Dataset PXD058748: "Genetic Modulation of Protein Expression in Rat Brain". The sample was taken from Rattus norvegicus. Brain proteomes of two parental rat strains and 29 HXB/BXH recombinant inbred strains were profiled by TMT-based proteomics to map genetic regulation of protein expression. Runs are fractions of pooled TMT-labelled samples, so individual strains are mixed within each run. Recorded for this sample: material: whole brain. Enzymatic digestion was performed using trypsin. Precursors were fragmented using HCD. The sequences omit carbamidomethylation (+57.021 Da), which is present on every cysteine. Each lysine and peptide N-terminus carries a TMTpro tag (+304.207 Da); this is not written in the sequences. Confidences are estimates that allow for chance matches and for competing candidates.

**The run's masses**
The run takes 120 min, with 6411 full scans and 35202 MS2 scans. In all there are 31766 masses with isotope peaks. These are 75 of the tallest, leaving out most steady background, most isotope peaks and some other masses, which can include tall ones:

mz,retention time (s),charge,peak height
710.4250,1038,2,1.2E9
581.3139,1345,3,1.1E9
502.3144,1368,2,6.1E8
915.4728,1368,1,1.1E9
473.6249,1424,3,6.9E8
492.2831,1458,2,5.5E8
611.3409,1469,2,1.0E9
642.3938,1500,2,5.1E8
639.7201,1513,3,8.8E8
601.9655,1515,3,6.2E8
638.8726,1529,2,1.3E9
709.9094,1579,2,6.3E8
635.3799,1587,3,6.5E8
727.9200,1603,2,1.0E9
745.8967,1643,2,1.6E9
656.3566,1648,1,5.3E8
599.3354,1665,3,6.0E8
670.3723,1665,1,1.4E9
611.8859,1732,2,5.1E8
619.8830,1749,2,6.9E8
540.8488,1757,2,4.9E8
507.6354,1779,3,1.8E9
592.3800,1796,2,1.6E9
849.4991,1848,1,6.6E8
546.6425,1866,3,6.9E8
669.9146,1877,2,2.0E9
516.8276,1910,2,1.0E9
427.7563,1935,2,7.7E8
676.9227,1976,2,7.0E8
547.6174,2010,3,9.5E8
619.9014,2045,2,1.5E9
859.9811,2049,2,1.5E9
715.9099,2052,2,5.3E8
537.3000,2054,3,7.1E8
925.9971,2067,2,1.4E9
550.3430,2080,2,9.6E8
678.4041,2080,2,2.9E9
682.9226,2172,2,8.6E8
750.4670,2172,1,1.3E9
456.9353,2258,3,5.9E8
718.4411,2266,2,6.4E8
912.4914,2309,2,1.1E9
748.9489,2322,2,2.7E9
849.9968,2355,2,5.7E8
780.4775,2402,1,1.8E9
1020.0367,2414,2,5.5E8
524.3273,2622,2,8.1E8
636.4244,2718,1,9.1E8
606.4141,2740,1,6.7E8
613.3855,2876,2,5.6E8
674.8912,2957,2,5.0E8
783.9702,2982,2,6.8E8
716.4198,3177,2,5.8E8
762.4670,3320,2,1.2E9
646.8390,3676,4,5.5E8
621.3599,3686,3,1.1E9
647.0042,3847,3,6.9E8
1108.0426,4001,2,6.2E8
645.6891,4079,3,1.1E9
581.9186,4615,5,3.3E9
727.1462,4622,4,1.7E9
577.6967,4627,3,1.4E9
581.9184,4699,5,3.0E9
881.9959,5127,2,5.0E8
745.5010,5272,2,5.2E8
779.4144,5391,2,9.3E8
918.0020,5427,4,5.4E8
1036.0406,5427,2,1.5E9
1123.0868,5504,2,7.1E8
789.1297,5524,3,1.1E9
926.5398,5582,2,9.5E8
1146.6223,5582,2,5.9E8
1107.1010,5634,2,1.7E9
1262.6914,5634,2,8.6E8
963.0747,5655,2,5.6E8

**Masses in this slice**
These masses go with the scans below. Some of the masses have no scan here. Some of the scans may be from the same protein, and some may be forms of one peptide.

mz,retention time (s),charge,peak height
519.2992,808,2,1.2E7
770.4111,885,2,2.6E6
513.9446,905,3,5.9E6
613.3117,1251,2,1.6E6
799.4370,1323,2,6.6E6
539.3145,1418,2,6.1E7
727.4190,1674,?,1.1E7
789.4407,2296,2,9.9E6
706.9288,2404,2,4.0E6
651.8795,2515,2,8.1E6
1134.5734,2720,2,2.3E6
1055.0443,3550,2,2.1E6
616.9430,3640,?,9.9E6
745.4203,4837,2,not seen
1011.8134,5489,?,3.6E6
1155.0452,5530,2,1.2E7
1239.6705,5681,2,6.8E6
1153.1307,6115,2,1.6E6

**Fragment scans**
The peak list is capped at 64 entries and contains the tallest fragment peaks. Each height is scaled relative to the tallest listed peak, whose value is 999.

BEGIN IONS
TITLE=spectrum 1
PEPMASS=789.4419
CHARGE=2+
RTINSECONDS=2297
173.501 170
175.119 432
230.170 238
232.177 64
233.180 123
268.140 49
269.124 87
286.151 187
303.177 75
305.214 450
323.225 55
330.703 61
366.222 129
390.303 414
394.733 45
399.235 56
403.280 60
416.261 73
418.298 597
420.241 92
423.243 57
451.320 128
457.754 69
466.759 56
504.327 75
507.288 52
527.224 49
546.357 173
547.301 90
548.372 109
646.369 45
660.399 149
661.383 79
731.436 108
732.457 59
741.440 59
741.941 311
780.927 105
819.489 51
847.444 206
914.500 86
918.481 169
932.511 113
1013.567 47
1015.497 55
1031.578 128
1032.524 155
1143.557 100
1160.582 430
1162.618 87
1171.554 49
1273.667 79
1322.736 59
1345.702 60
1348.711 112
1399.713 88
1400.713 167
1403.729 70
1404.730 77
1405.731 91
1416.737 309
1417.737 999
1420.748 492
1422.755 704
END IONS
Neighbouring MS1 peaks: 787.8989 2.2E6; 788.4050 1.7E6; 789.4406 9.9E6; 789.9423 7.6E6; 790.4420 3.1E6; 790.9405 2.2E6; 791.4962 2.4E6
Peptide call: IQNAGGSVMIQR (secure)
Peak annotations: 175.119 (y1), 303.177 (y2), 416.261 (y3), 547.301 (y4), 646.369 (y5), 847.444 (y8), 918.481 (y9), 1032.524 (y10), 1160.582 (y11), 418.298 (b1), 546.357 (b2), 660.399 (b3), 731.436 (b4), 932.511 (b7), 1031.578 (b8), 1162.618 (b9), 286.151 (y2-NH3), 399.235 (y3-NH3), 1015.497 (y10-NH3), 1143.557 (y11-NH3), 914.500 (b7-H2O), 1013.567 (b8-H2O), 390.303 (a1), 780.927 (precursor-NH3++), 305.214 (intact tag)

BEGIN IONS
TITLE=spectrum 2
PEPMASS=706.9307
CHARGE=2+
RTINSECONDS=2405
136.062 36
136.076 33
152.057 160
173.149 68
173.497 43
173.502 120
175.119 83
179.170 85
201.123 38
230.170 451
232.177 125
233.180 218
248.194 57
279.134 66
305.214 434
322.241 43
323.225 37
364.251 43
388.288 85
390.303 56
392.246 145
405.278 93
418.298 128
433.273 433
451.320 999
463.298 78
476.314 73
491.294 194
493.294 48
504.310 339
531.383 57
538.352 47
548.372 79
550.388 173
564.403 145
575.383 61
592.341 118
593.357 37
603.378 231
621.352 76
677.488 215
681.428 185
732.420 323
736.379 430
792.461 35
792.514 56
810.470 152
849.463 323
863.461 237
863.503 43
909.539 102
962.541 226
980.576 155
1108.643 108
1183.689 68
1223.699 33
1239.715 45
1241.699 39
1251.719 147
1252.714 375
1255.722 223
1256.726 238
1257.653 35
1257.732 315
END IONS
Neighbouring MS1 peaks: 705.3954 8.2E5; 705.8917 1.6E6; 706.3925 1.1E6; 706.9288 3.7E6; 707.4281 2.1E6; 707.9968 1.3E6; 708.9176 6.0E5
Peptide call: STQDLIK (probable)
Peak annotations: 451.320 (y1), 564.403 (y2), 677.488 (y3), 792.514 (y4), 392.246 (b1), 493.294 (b2), 621.352 (b3), 736.379 (b4), 849.463 (b5), 962.541 (b6), 364.251 (a1), 593.357 (a3), 305.214 (intact tag)
Another precursor seems to contribute: QAVEMVK (2+), giving 504.310 (b2), 550.388 (y2), 603.378 (b3), 681.428 (y3), 732.420 (b4), 810.470 (y4), 863.461 (b5), 909.539 (y5), 980.576 (y6)

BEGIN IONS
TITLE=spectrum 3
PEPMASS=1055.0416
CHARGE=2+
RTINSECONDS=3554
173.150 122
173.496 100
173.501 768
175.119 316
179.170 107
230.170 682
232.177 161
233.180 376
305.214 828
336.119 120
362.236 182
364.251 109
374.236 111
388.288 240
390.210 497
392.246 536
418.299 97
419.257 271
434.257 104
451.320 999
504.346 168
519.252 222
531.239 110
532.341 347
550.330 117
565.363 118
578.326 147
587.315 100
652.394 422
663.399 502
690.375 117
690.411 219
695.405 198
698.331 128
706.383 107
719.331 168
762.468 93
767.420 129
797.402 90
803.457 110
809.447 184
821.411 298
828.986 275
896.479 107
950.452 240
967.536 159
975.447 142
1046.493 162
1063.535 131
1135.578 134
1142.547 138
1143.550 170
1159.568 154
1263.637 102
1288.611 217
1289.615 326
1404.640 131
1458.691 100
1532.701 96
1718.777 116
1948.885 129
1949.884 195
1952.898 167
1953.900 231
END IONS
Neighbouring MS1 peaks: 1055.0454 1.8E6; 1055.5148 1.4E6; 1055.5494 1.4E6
Peptide call: GGLYNSMDSLDSNK (secure)
Peak annotations: 451.320 (y1), 565.363 (y2), 652.394 (y3), 767.420 (y4), 967.536 (y6), 362.236 (b1), 419.257 (b2), 532.341 (b3), 695.405 (b4), 809.447 (b5), 896.479 (b6), 1142.547 (b8), 504.346 (a3), 305.214 (intact tag), 1143.550 (b8 M+1)

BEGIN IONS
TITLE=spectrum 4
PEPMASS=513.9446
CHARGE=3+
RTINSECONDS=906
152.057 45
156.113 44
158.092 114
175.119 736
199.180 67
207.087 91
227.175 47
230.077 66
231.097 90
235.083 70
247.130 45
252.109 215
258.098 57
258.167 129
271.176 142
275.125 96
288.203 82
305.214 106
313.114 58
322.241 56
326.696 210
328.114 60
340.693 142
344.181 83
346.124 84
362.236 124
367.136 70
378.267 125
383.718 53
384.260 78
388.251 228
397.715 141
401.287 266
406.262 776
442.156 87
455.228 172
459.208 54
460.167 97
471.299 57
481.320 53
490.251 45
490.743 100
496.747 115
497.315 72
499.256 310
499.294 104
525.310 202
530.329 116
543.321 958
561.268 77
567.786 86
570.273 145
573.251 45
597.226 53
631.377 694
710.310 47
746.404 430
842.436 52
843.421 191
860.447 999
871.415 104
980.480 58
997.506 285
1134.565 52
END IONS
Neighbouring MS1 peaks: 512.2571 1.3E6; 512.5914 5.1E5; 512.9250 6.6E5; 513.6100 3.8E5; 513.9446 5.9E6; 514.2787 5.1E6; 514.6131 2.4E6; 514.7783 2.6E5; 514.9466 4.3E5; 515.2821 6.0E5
Peptide call: THHNDTELIR (secure)
Peak annotations: 175.119 (y1), 288.203 (y2), 401.287 (y3), 530.329 (y4), 631.377 (y5), 746.404 (y6), 860.447 (y7), 997.506 (y8), 499.256 (y8++), 1134.565 (y9), 567.786 (y9++), 406.262 (b1), 543.321 (b2), 340.693 (b3++), 397.715 (b4++), 455.228 (b5++), 570.273 (b7++), 158.092 (y1-NH3), 271.176 (y2-NH3), 384.260 (y3-NH3), 842.436 (y7-H2O), 843.421 (y7-NH3), 980.480 (y8-NH3), 490.251 (y8-H2O++), 490.743 (y8-NH3++), 525.310 (b2-H2O), 496.747 (b6-H2O++), 561.268 (b7-H2O++), 378.267 (a1), 199.180 (LI-CO internal), 227.175 (LI internal), 230.077 (ND internal), 231.097 (TE internal), 247.130 (HH-CO internal), 252.109 (HN internal), 275.125 (HH internal), 328.114 (DTE-H2O internal), 344.181 (TEL internal), 346.124 (DTE internal), 367.136 (HND internal), 459.208 (DTEL internal), 460.167 (NDTE internal), 305.214 (intact tag)

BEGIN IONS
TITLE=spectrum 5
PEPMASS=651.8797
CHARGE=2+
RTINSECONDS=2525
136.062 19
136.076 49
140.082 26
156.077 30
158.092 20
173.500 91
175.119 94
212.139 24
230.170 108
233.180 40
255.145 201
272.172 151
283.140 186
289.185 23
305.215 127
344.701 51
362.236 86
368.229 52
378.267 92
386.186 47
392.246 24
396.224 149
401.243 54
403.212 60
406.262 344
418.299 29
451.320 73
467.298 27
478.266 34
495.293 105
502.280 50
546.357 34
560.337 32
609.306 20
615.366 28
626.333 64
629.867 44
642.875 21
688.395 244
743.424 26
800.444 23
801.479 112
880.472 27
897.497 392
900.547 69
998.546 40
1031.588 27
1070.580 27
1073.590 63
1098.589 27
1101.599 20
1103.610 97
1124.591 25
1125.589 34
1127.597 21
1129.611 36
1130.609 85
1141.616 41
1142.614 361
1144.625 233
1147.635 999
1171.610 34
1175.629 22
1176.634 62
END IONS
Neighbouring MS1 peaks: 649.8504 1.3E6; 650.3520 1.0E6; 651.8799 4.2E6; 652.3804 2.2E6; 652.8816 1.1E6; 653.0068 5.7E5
Peptide call: TPGQIVMPR (secure)
Peak annotations: 175.119 (y1), 272.172 (y2), 403.212 (y3), 502.280 (y4), 615.366 (y5), 743.424 (y6), 800.444 (y7), 897.497 (y8), 406.262 (b1), 560.337 (b3), 688.395 (b4), 801.479 (b5), 900.547 (b6), 1031.588 (b7), 158.092 (y1-NH3), 255.145 (y2-NH3), 386.186 (y3-NH3), 880.472 (y8-NH3), 378.267 (a1), 642.875 (precursor-H2O++), 283.140 (PGQ internal), 396.224 (PGQI internal), 495.293 (PGQIV internal), 626.333 (PGQIVM internal), 305.215 (intact tag)

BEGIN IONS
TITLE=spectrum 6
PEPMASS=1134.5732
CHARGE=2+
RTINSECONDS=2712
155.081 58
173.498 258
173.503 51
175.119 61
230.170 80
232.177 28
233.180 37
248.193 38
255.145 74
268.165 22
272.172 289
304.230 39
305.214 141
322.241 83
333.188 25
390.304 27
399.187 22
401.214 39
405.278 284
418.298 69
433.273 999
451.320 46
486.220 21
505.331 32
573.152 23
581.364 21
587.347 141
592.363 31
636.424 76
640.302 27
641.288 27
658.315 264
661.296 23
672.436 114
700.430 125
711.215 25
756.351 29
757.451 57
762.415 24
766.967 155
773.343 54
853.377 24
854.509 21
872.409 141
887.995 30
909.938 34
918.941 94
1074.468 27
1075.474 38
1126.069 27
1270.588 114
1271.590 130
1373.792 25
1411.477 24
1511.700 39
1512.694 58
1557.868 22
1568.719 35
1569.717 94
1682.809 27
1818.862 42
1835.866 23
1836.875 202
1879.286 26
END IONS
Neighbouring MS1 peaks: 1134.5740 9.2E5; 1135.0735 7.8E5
Peptide call: QPGIGPGSPVSDVDQEEPR (secure)
Peak annotations: 175.119 (y1), 272.172 (y2), 401.214 (y3), 658.315 (y5), 773.343 (y6), 872.409 (y7), 1074.468 (y9), 1270.588 (y11), 1511.700 (y14), 756.351 (y14++), 1568.719 (y15), 1835.866 (y18), 433.273 (b1), 587.347 (b3), 700.430 (b4), 757.451 (b5), 854.509 (b6), 255.145 (y2-NH3), 640.302 (y5-H2O), 641.288 (y5-NH3), 1818.862 (y18-NH3), 405.278 (a1), 672.436 (a4), 1126.069 (precursor-NH3++), 155.081 (PG internal), 268.165 (PGI internal), 399.187 (PVSD internal), 305.214 (intact tag), 1271.590 (y11 M+1), 1512.694 (y14 M+1)

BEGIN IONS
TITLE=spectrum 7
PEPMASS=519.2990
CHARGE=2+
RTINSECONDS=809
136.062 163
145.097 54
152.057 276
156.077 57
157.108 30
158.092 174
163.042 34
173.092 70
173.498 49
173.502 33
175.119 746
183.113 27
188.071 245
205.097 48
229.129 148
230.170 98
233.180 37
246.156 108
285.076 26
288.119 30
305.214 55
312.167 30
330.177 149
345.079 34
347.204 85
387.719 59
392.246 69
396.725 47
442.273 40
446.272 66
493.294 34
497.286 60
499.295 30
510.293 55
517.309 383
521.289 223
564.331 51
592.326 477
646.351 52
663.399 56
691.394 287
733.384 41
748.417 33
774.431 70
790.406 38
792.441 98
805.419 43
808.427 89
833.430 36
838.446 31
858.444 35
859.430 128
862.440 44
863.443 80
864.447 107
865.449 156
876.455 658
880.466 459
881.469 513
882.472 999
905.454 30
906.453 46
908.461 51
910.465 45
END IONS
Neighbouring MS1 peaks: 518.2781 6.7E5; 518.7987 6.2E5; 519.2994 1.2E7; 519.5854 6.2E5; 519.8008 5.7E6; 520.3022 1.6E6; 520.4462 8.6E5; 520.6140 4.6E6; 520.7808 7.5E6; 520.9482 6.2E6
Peptide call: SEAVTAR (secure)
Peak annotations: 175.119 (y1), 246.156 (y2), 347.204 (y3), 446.272 (y4), 517.309 (y5), 646.351 (y6), 392.246 (b1), 521.289 (b2), 592.326 (b3), 691.394 (b4), 792.441 (b5), 157.108 (y1-H2O), 158.092 (y1-NH3), 229.129 (y2-NH3), 330.177 (y3-NH3), 499.295 (y5-H2O), 774.431 (b5-H2O), 493.294 (a2), 564.331 (a3), 663.399 (a4), 510.293 (precursor-H2O++), 305.214 (intact tag)

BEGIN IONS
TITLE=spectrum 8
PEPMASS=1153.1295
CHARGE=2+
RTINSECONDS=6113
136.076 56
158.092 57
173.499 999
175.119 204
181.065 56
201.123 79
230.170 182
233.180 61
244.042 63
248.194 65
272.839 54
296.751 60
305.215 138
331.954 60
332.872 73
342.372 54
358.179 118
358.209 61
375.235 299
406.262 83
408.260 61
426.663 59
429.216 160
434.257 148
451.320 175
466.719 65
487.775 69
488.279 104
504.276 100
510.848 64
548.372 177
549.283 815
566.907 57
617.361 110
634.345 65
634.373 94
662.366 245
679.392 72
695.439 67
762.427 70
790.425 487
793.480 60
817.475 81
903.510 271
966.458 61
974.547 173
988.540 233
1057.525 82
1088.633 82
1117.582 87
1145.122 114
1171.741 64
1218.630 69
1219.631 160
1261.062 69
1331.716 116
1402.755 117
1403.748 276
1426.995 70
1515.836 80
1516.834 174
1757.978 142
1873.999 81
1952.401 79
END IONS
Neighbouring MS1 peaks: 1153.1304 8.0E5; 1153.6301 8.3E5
Peptide call: EDLQLALTEGNSILESLR (secure)
Peak annotations: 175.119 (y1), 375.235 (y3), 504.276 (y4), 617.361 (y5), 817.475 (y7), 988.540 (y9), 1117.582 (y10), 1218.630 (y11), 1331.716 (y12), 1402.755 (y13), 1515.836 (y14), 434.257 (b1), 549.283 (b2), 662.366 (b3), 790.425 (b4), 903.510 (b5), 974.547 (b6), 158.092 (y1-NH3), 358.209 (y3-NH3), 406.262 (a1), 634.373 (a3), 762.427 (a4), 201.123 (SI internal), 305.215 (intact tag)

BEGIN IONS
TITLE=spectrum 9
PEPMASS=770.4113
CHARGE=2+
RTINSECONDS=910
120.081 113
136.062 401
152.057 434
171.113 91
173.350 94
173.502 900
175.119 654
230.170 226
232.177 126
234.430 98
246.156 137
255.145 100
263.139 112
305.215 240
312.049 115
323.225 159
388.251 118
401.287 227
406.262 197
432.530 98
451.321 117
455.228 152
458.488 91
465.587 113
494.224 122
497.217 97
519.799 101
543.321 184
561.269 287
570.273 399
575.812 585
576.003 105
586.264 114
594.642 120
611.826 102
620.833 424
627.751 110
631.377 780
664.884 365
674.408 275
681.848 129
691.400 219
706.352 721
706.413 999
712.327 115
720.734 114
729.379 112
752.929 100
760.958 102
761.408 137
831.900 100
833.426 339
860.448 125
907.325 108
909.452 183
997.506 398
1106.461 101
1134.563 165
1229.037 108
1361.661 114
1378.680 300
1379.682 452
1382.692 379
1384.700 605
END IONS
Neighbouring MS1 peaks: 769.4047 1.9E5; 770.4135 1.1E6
Same neutral mass as scan 4, at another charge and at about the same time. The peaks in common include that scan's b5++, b7++, y1, y3, y5, y7, y8 and y9.
Peptide call: THHNDTELIR (secure)
Peak annotations: 175.119 (y1), 401.287 (y3), 631.377 (y5), 860.448 (y7), 997.506 (y8), 1134.563 (y9), 406.262 (b1), 543.321 (b2), 909.452 (b5), 455.228 (b5++), 570.273 (b7++), 729.379 (y6-NH3), 561.269 (b7-H2O++), 761.408 (precursor-H2O++), 305.215 (intact tag)

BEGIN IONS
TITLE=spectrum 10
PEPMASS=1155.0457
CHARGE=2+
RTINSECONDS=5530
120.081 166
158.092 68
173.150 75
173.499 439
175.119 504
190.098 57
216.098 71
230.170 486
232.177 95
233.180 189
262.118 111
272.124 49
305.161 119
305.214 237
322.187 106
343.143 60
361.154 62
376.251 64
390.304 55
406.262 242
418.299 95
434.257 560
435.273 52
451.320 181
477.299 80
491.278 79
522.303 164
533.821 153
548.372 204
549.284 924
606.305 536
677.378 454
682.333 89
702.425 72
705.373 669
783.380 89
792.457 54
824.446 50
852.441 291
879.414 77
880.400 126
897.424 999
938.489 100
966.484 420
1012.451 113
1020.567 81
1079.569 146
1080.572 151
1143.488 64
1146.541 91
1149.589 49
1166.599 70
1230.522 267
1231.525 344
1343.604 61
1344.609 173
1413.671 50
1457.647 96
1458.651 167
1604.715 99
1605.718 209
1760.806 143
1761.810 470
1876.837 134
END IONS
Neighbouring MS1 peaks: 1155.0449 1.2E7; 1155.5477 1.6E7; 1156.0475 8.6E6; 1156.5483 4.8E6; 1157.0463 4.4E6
Peptide call: EDGVFNISMDNTCSLFR (secure)
Peak annotations: 175.119 (y1), 322.187 (y2), 435.273 (y3), 522.303 (y4), 682.333 (y5), 783.380 (y6), 897.424 (y7), 1012.451 (y8), 1143.488 (y9), 1230.522 (y10), 1343.604 (y11), 1457.647 (y12), 1604.715 (y13), 1760.806 (y15), 434.257 (b1), 549.284 (b2), 606.305 (b3), 705.373 (b4), 852.441 (b5), 966.484 (b6), 1079.569 (b7), 1166.599 (b8), 158.092 (y1-NH3), 305.161 (y2-NH3), 879.414 (y7-H2O), 880.400 (y7-NH3), 406.262 (a1), 677.378 (a4), 824.446 (a5), 938.489 (a6), 1146.541 (precursor-NH3++), 216.098 (NT internal), 262.118 (FN internal), 272.124 (DGV internal), 343.143 (CSL-H2O internal), 361.154 (CSL internal), 120.081 (imm. F), 305.214 (intact tag), 1080.572 (b7 M+1), 1231.525 (y10 M+1), 1458.651 (y12 M+1)

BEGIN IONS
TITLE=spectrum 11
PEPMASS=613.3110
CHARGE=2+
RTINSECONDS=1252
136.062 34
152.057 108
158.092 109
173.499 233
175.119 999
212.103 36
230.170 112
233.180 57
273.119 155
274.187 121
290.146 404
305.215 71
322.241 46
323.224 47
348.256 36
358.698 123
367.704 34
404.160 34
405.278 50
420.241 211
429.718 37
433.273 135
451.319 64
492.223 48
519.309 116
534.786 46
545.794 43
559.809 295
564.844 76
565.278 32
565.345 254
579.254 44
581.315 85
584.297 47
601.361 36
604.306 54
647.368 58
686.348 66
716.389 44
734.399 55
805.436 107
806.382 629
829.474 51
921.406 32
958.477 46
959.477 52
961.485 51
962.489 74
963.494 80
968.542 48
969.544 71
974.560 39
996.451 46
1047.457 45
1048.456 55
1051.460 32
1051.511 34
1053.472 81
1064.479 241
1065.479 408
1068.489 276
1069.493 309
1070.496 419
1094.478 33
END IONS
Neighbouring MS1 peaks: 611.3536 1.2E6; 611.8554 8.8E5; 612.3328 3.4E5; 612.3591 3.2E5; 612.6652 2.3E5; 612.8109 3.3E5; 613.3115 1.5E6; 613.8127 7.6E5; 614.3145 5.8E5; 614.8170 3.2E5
Peptide call: DVQSAMDR (secure)
Peak annotations: 175.119 (y1), 290.146 (y2), 492.223 (y4), 579.254 (y5), 806.382 (y7), 420.241 (b1), 519.309 (b2), 647.368 (b3), 734.399 (b4), 805.436 (b5), 1051.511 (b7), 158.092 (y1-NH3), 273.119 (y2-NH3), 404.160 (y3-NH3), 716.389 (b4-H2O), 604.306 (precursor-H2O++), 305.215 (intact tag)

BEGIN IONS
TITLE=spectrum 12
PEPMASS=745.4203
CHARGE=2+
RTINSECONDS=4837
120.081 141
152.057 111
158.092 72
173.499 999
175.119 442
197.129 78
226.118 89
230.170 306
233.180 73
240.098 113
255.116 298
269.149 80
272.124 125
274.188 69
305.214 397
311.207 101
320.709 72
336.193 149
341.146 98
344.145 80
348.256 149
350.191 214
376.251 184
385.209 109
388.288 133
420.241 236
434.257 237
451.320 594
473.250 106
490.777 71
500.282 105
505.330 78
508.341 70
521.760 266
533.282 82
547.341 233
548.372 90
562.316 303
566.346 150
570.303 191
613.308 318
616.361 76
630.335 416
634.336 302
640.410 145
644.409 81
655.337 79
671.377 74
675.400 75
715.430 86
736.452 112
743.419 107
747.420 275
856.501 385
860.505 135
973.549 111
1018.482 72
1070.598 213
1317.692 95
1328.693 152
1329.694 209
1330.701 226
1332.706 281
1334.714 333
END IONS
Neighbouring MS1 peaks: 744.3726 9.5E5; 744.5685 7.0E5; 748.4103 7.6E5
Peptide call: DVDLIPPFNR (secure)
Peak annotations: 175.119 (y1), 533.282 (y4), 630.335 (y5), 743.419 (y6), 856.501 (y7), 1070.598 (y9), 420.241 (b1), 634.336 (b3), 747.420 (b4), 860.505 (b5), 158.092 (y1-NH3), 613.308 (y5-NH3), 120.081 (imm. F), 305.214 (intact tag)

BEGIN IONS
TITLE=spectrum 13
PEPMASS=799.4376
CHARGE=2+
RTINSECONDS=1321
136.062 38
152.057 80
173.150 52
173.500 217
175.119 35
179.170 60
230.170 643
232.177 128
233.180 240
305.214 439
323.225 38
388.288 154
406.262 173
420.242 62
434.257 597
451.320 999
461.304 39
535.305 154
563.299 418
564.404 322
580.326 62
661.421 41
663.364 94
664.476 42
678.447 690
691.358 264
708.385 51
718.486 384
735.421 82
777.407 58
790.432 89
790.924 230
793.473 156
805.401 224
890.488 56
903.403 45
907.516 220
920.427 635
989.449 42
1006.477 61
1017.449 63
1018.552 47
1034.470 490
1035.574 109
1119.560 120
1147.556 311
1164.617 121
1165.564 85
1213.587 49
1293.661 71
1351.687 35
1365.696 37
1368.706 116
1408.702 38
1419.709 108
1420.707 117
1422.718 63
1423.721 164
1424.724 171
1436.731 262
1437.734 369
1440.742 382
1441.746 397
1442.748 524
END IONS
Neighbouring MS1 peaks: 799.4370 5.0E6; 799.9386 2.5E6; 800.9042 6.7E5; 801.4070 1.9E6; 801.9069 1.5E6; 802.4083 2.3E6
Peptide call: EEQNDNLK (secure)
Peak annotations: 451.320 (y1), 564.404 (y2), 678.447 (y3), 793.473 (y4), 907.516 (y5), 1035.574 (y6), 1164.617 (y7), 434.257 (b1), 563.299 (b2), 691.358 (b3), 805.401 (b4), 920.427 (b5), 1034.470 (b6), 1147.556 (b7), 661.421 (y3-NH3), 890.488 (y5-NH3), 1018.552 (y6-NH3), 903.403 (b5-NH3), 1017.449 (b6-NH3), 406.262 (a1), 535.305 (a2), 663.364 (a3), 777.407 (a4), 1006.477 (a6), 1119.560 (a7), 790.432 (precursor-H2O++), 790.924 (precursor-NH3++), 305.214 (intact tag)

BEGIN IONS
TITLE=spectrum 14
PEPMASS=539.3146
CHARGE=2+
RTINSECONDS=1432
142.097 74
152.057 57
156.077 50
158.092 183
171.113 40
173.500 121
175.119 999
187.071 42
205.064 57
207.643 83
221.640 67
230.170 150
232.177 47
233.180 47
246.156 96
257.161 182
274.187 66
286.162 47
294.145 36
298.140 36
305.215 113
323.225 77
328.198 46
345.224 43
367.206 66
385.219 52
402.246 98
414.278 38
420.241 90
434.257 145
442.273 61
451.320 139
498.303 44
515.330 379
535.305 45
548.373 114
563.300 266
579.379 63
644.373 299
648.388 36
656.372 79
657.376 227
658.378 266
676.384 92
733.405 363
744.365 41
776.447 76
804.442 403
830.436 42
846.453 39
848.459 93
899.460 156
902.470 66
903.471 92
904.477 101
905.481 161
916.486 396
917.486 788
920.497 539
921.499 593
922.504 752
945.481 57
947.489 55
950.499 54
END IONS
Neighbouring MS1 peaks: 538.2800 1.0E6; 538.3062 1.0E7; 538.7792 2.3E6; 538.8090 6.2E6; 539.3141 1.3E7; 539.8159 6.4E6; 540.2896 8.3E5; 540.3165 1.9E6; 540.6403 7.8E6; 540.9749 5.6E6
Peptide call: EELGAVR (secure)
Peak annotations: 175.119 (y1), 274.187 (y2), 345.224 (y3), 402.246 (y4), 515.330 (y5), 644.373 (y6), 434.257 (b1), 563.300 (b2), 676.384 (b3), 733.405 (b4), 804.442 (b5), 158.092 (y1-NH3), 257.161 (y2-NH3), 328.198 (y3-NH3), 385.219 (y4-NH3), 498.303 (y5-NH3), 658.378 (b3-H2O), 535.305 (a2), 648.388 (a3), 776.447 (a5), 305.215 (intact tag)

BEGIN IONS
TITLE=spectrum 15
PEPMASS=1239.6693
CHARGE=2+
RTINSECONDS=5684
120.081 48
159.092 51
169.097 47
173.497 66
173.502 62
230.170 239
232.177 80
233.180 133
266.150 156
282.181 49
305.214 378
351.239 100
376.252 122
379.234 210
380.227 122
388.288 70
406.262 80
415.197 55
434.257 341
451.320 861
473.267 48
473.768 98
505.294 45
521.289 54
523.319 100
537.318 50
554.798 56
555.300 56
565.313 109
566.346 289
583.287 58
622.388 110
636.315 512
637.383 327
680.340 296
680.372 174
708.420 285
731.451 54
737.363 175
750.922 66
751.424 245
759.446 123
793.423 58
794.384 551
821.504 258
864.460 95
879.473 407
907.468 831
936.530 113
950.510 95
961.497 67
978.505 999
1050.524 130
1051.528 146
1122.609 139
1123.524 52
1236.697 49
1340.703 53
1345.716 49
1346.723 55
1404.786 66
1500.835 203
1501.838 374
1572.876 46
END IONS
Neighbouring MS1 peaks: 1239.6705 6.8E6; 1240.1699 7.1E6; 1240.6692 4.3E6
Peptide call: ESDTGLAPPALWDLAADK (secure)
Peak annotations: 451.320 (y1), 566.346 (y2), 637.383 (y3), 708.420 (y4), 821.504 (y5), 936.530 (y6), 1122.609 (y7), 1500.835 (y11), 750.922 (y11++), 434.257 (b1), 521.289 (b2), 636.315 (b3), 737.363 (b4), 794.384 (b5), 907.468 (b6), 978.505 (b7), 406.262 (a1), 879.473 (a6), 950.510 (a7), 169.097 (AP internal), 266.150 (APP internal), 282.181 (LAP internal), 379.234 (LAPP internal), 415.197 (LWD internal), 565.313 (PPALW internal), 583.287 (PALWD internal), 680.340 (PPALWD internal), 159.092 (imm. W), 305.214 (intact tag)

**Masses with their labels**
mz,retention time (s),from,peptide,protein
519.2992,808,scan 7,SEAVTAR,Mapk8ip3
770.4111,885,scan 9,THHNDTELIR,Gmps
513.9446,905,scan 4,THHNDTELIR,Gmps
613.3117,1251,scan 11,DVQSAMDR,Ubr3
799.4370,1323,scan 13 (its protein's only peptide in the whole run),EEQNDNLK,Odr4 (rests on one peptide)
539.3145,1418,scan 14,EELGAVR,Gripap1
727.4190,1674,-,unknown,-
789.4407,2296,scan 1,IQNAGGSVMIQR,Ppm1b (or a close relative)
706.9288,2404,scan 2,STQDLIK,Ubr3
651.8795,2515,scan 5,TPGQIVMPR,Itpa
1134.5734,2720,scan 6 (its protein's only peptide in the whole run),QPGIGPGSPVSDVDQEEPR,Plppr3 (rests on one peptide)
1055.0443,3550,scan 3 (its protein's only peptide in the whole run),GGLYNSMDSLDSNK,Dlgap2 (rests on one peptide)
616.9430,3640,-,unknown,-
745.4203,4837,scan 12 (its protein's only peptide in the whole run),DVDLIPPFNR,Herc2 (rests on one peptide)
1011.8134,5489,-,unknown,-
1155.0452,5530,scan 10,EDGVFNISMDNTCSLFR,Gmps
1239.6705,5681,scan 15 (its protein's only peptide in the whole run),ESDTGLAPPALWDLAADK,Psmc2 (rests on one peptide)
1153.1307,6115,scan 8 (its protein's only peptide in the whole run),EDLQLALTEGNSILESLR,Mcf2l (rests on one peptide)

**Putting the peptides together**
- Scans 2 and 11: 2 peptides of E3 ubiquitin-protein ligase (Ubr3, D4A7F0). These scans cover residues 874-881 and 1388-1394 of its 1886 residues.
- Scans 4, 9 and 10: 2 peptides of GMP synthase [glutamine-hydrolyzing] (Gmps, Q4V7C6). These scans cover residues 125-141 and 390-399 of its 693 residues.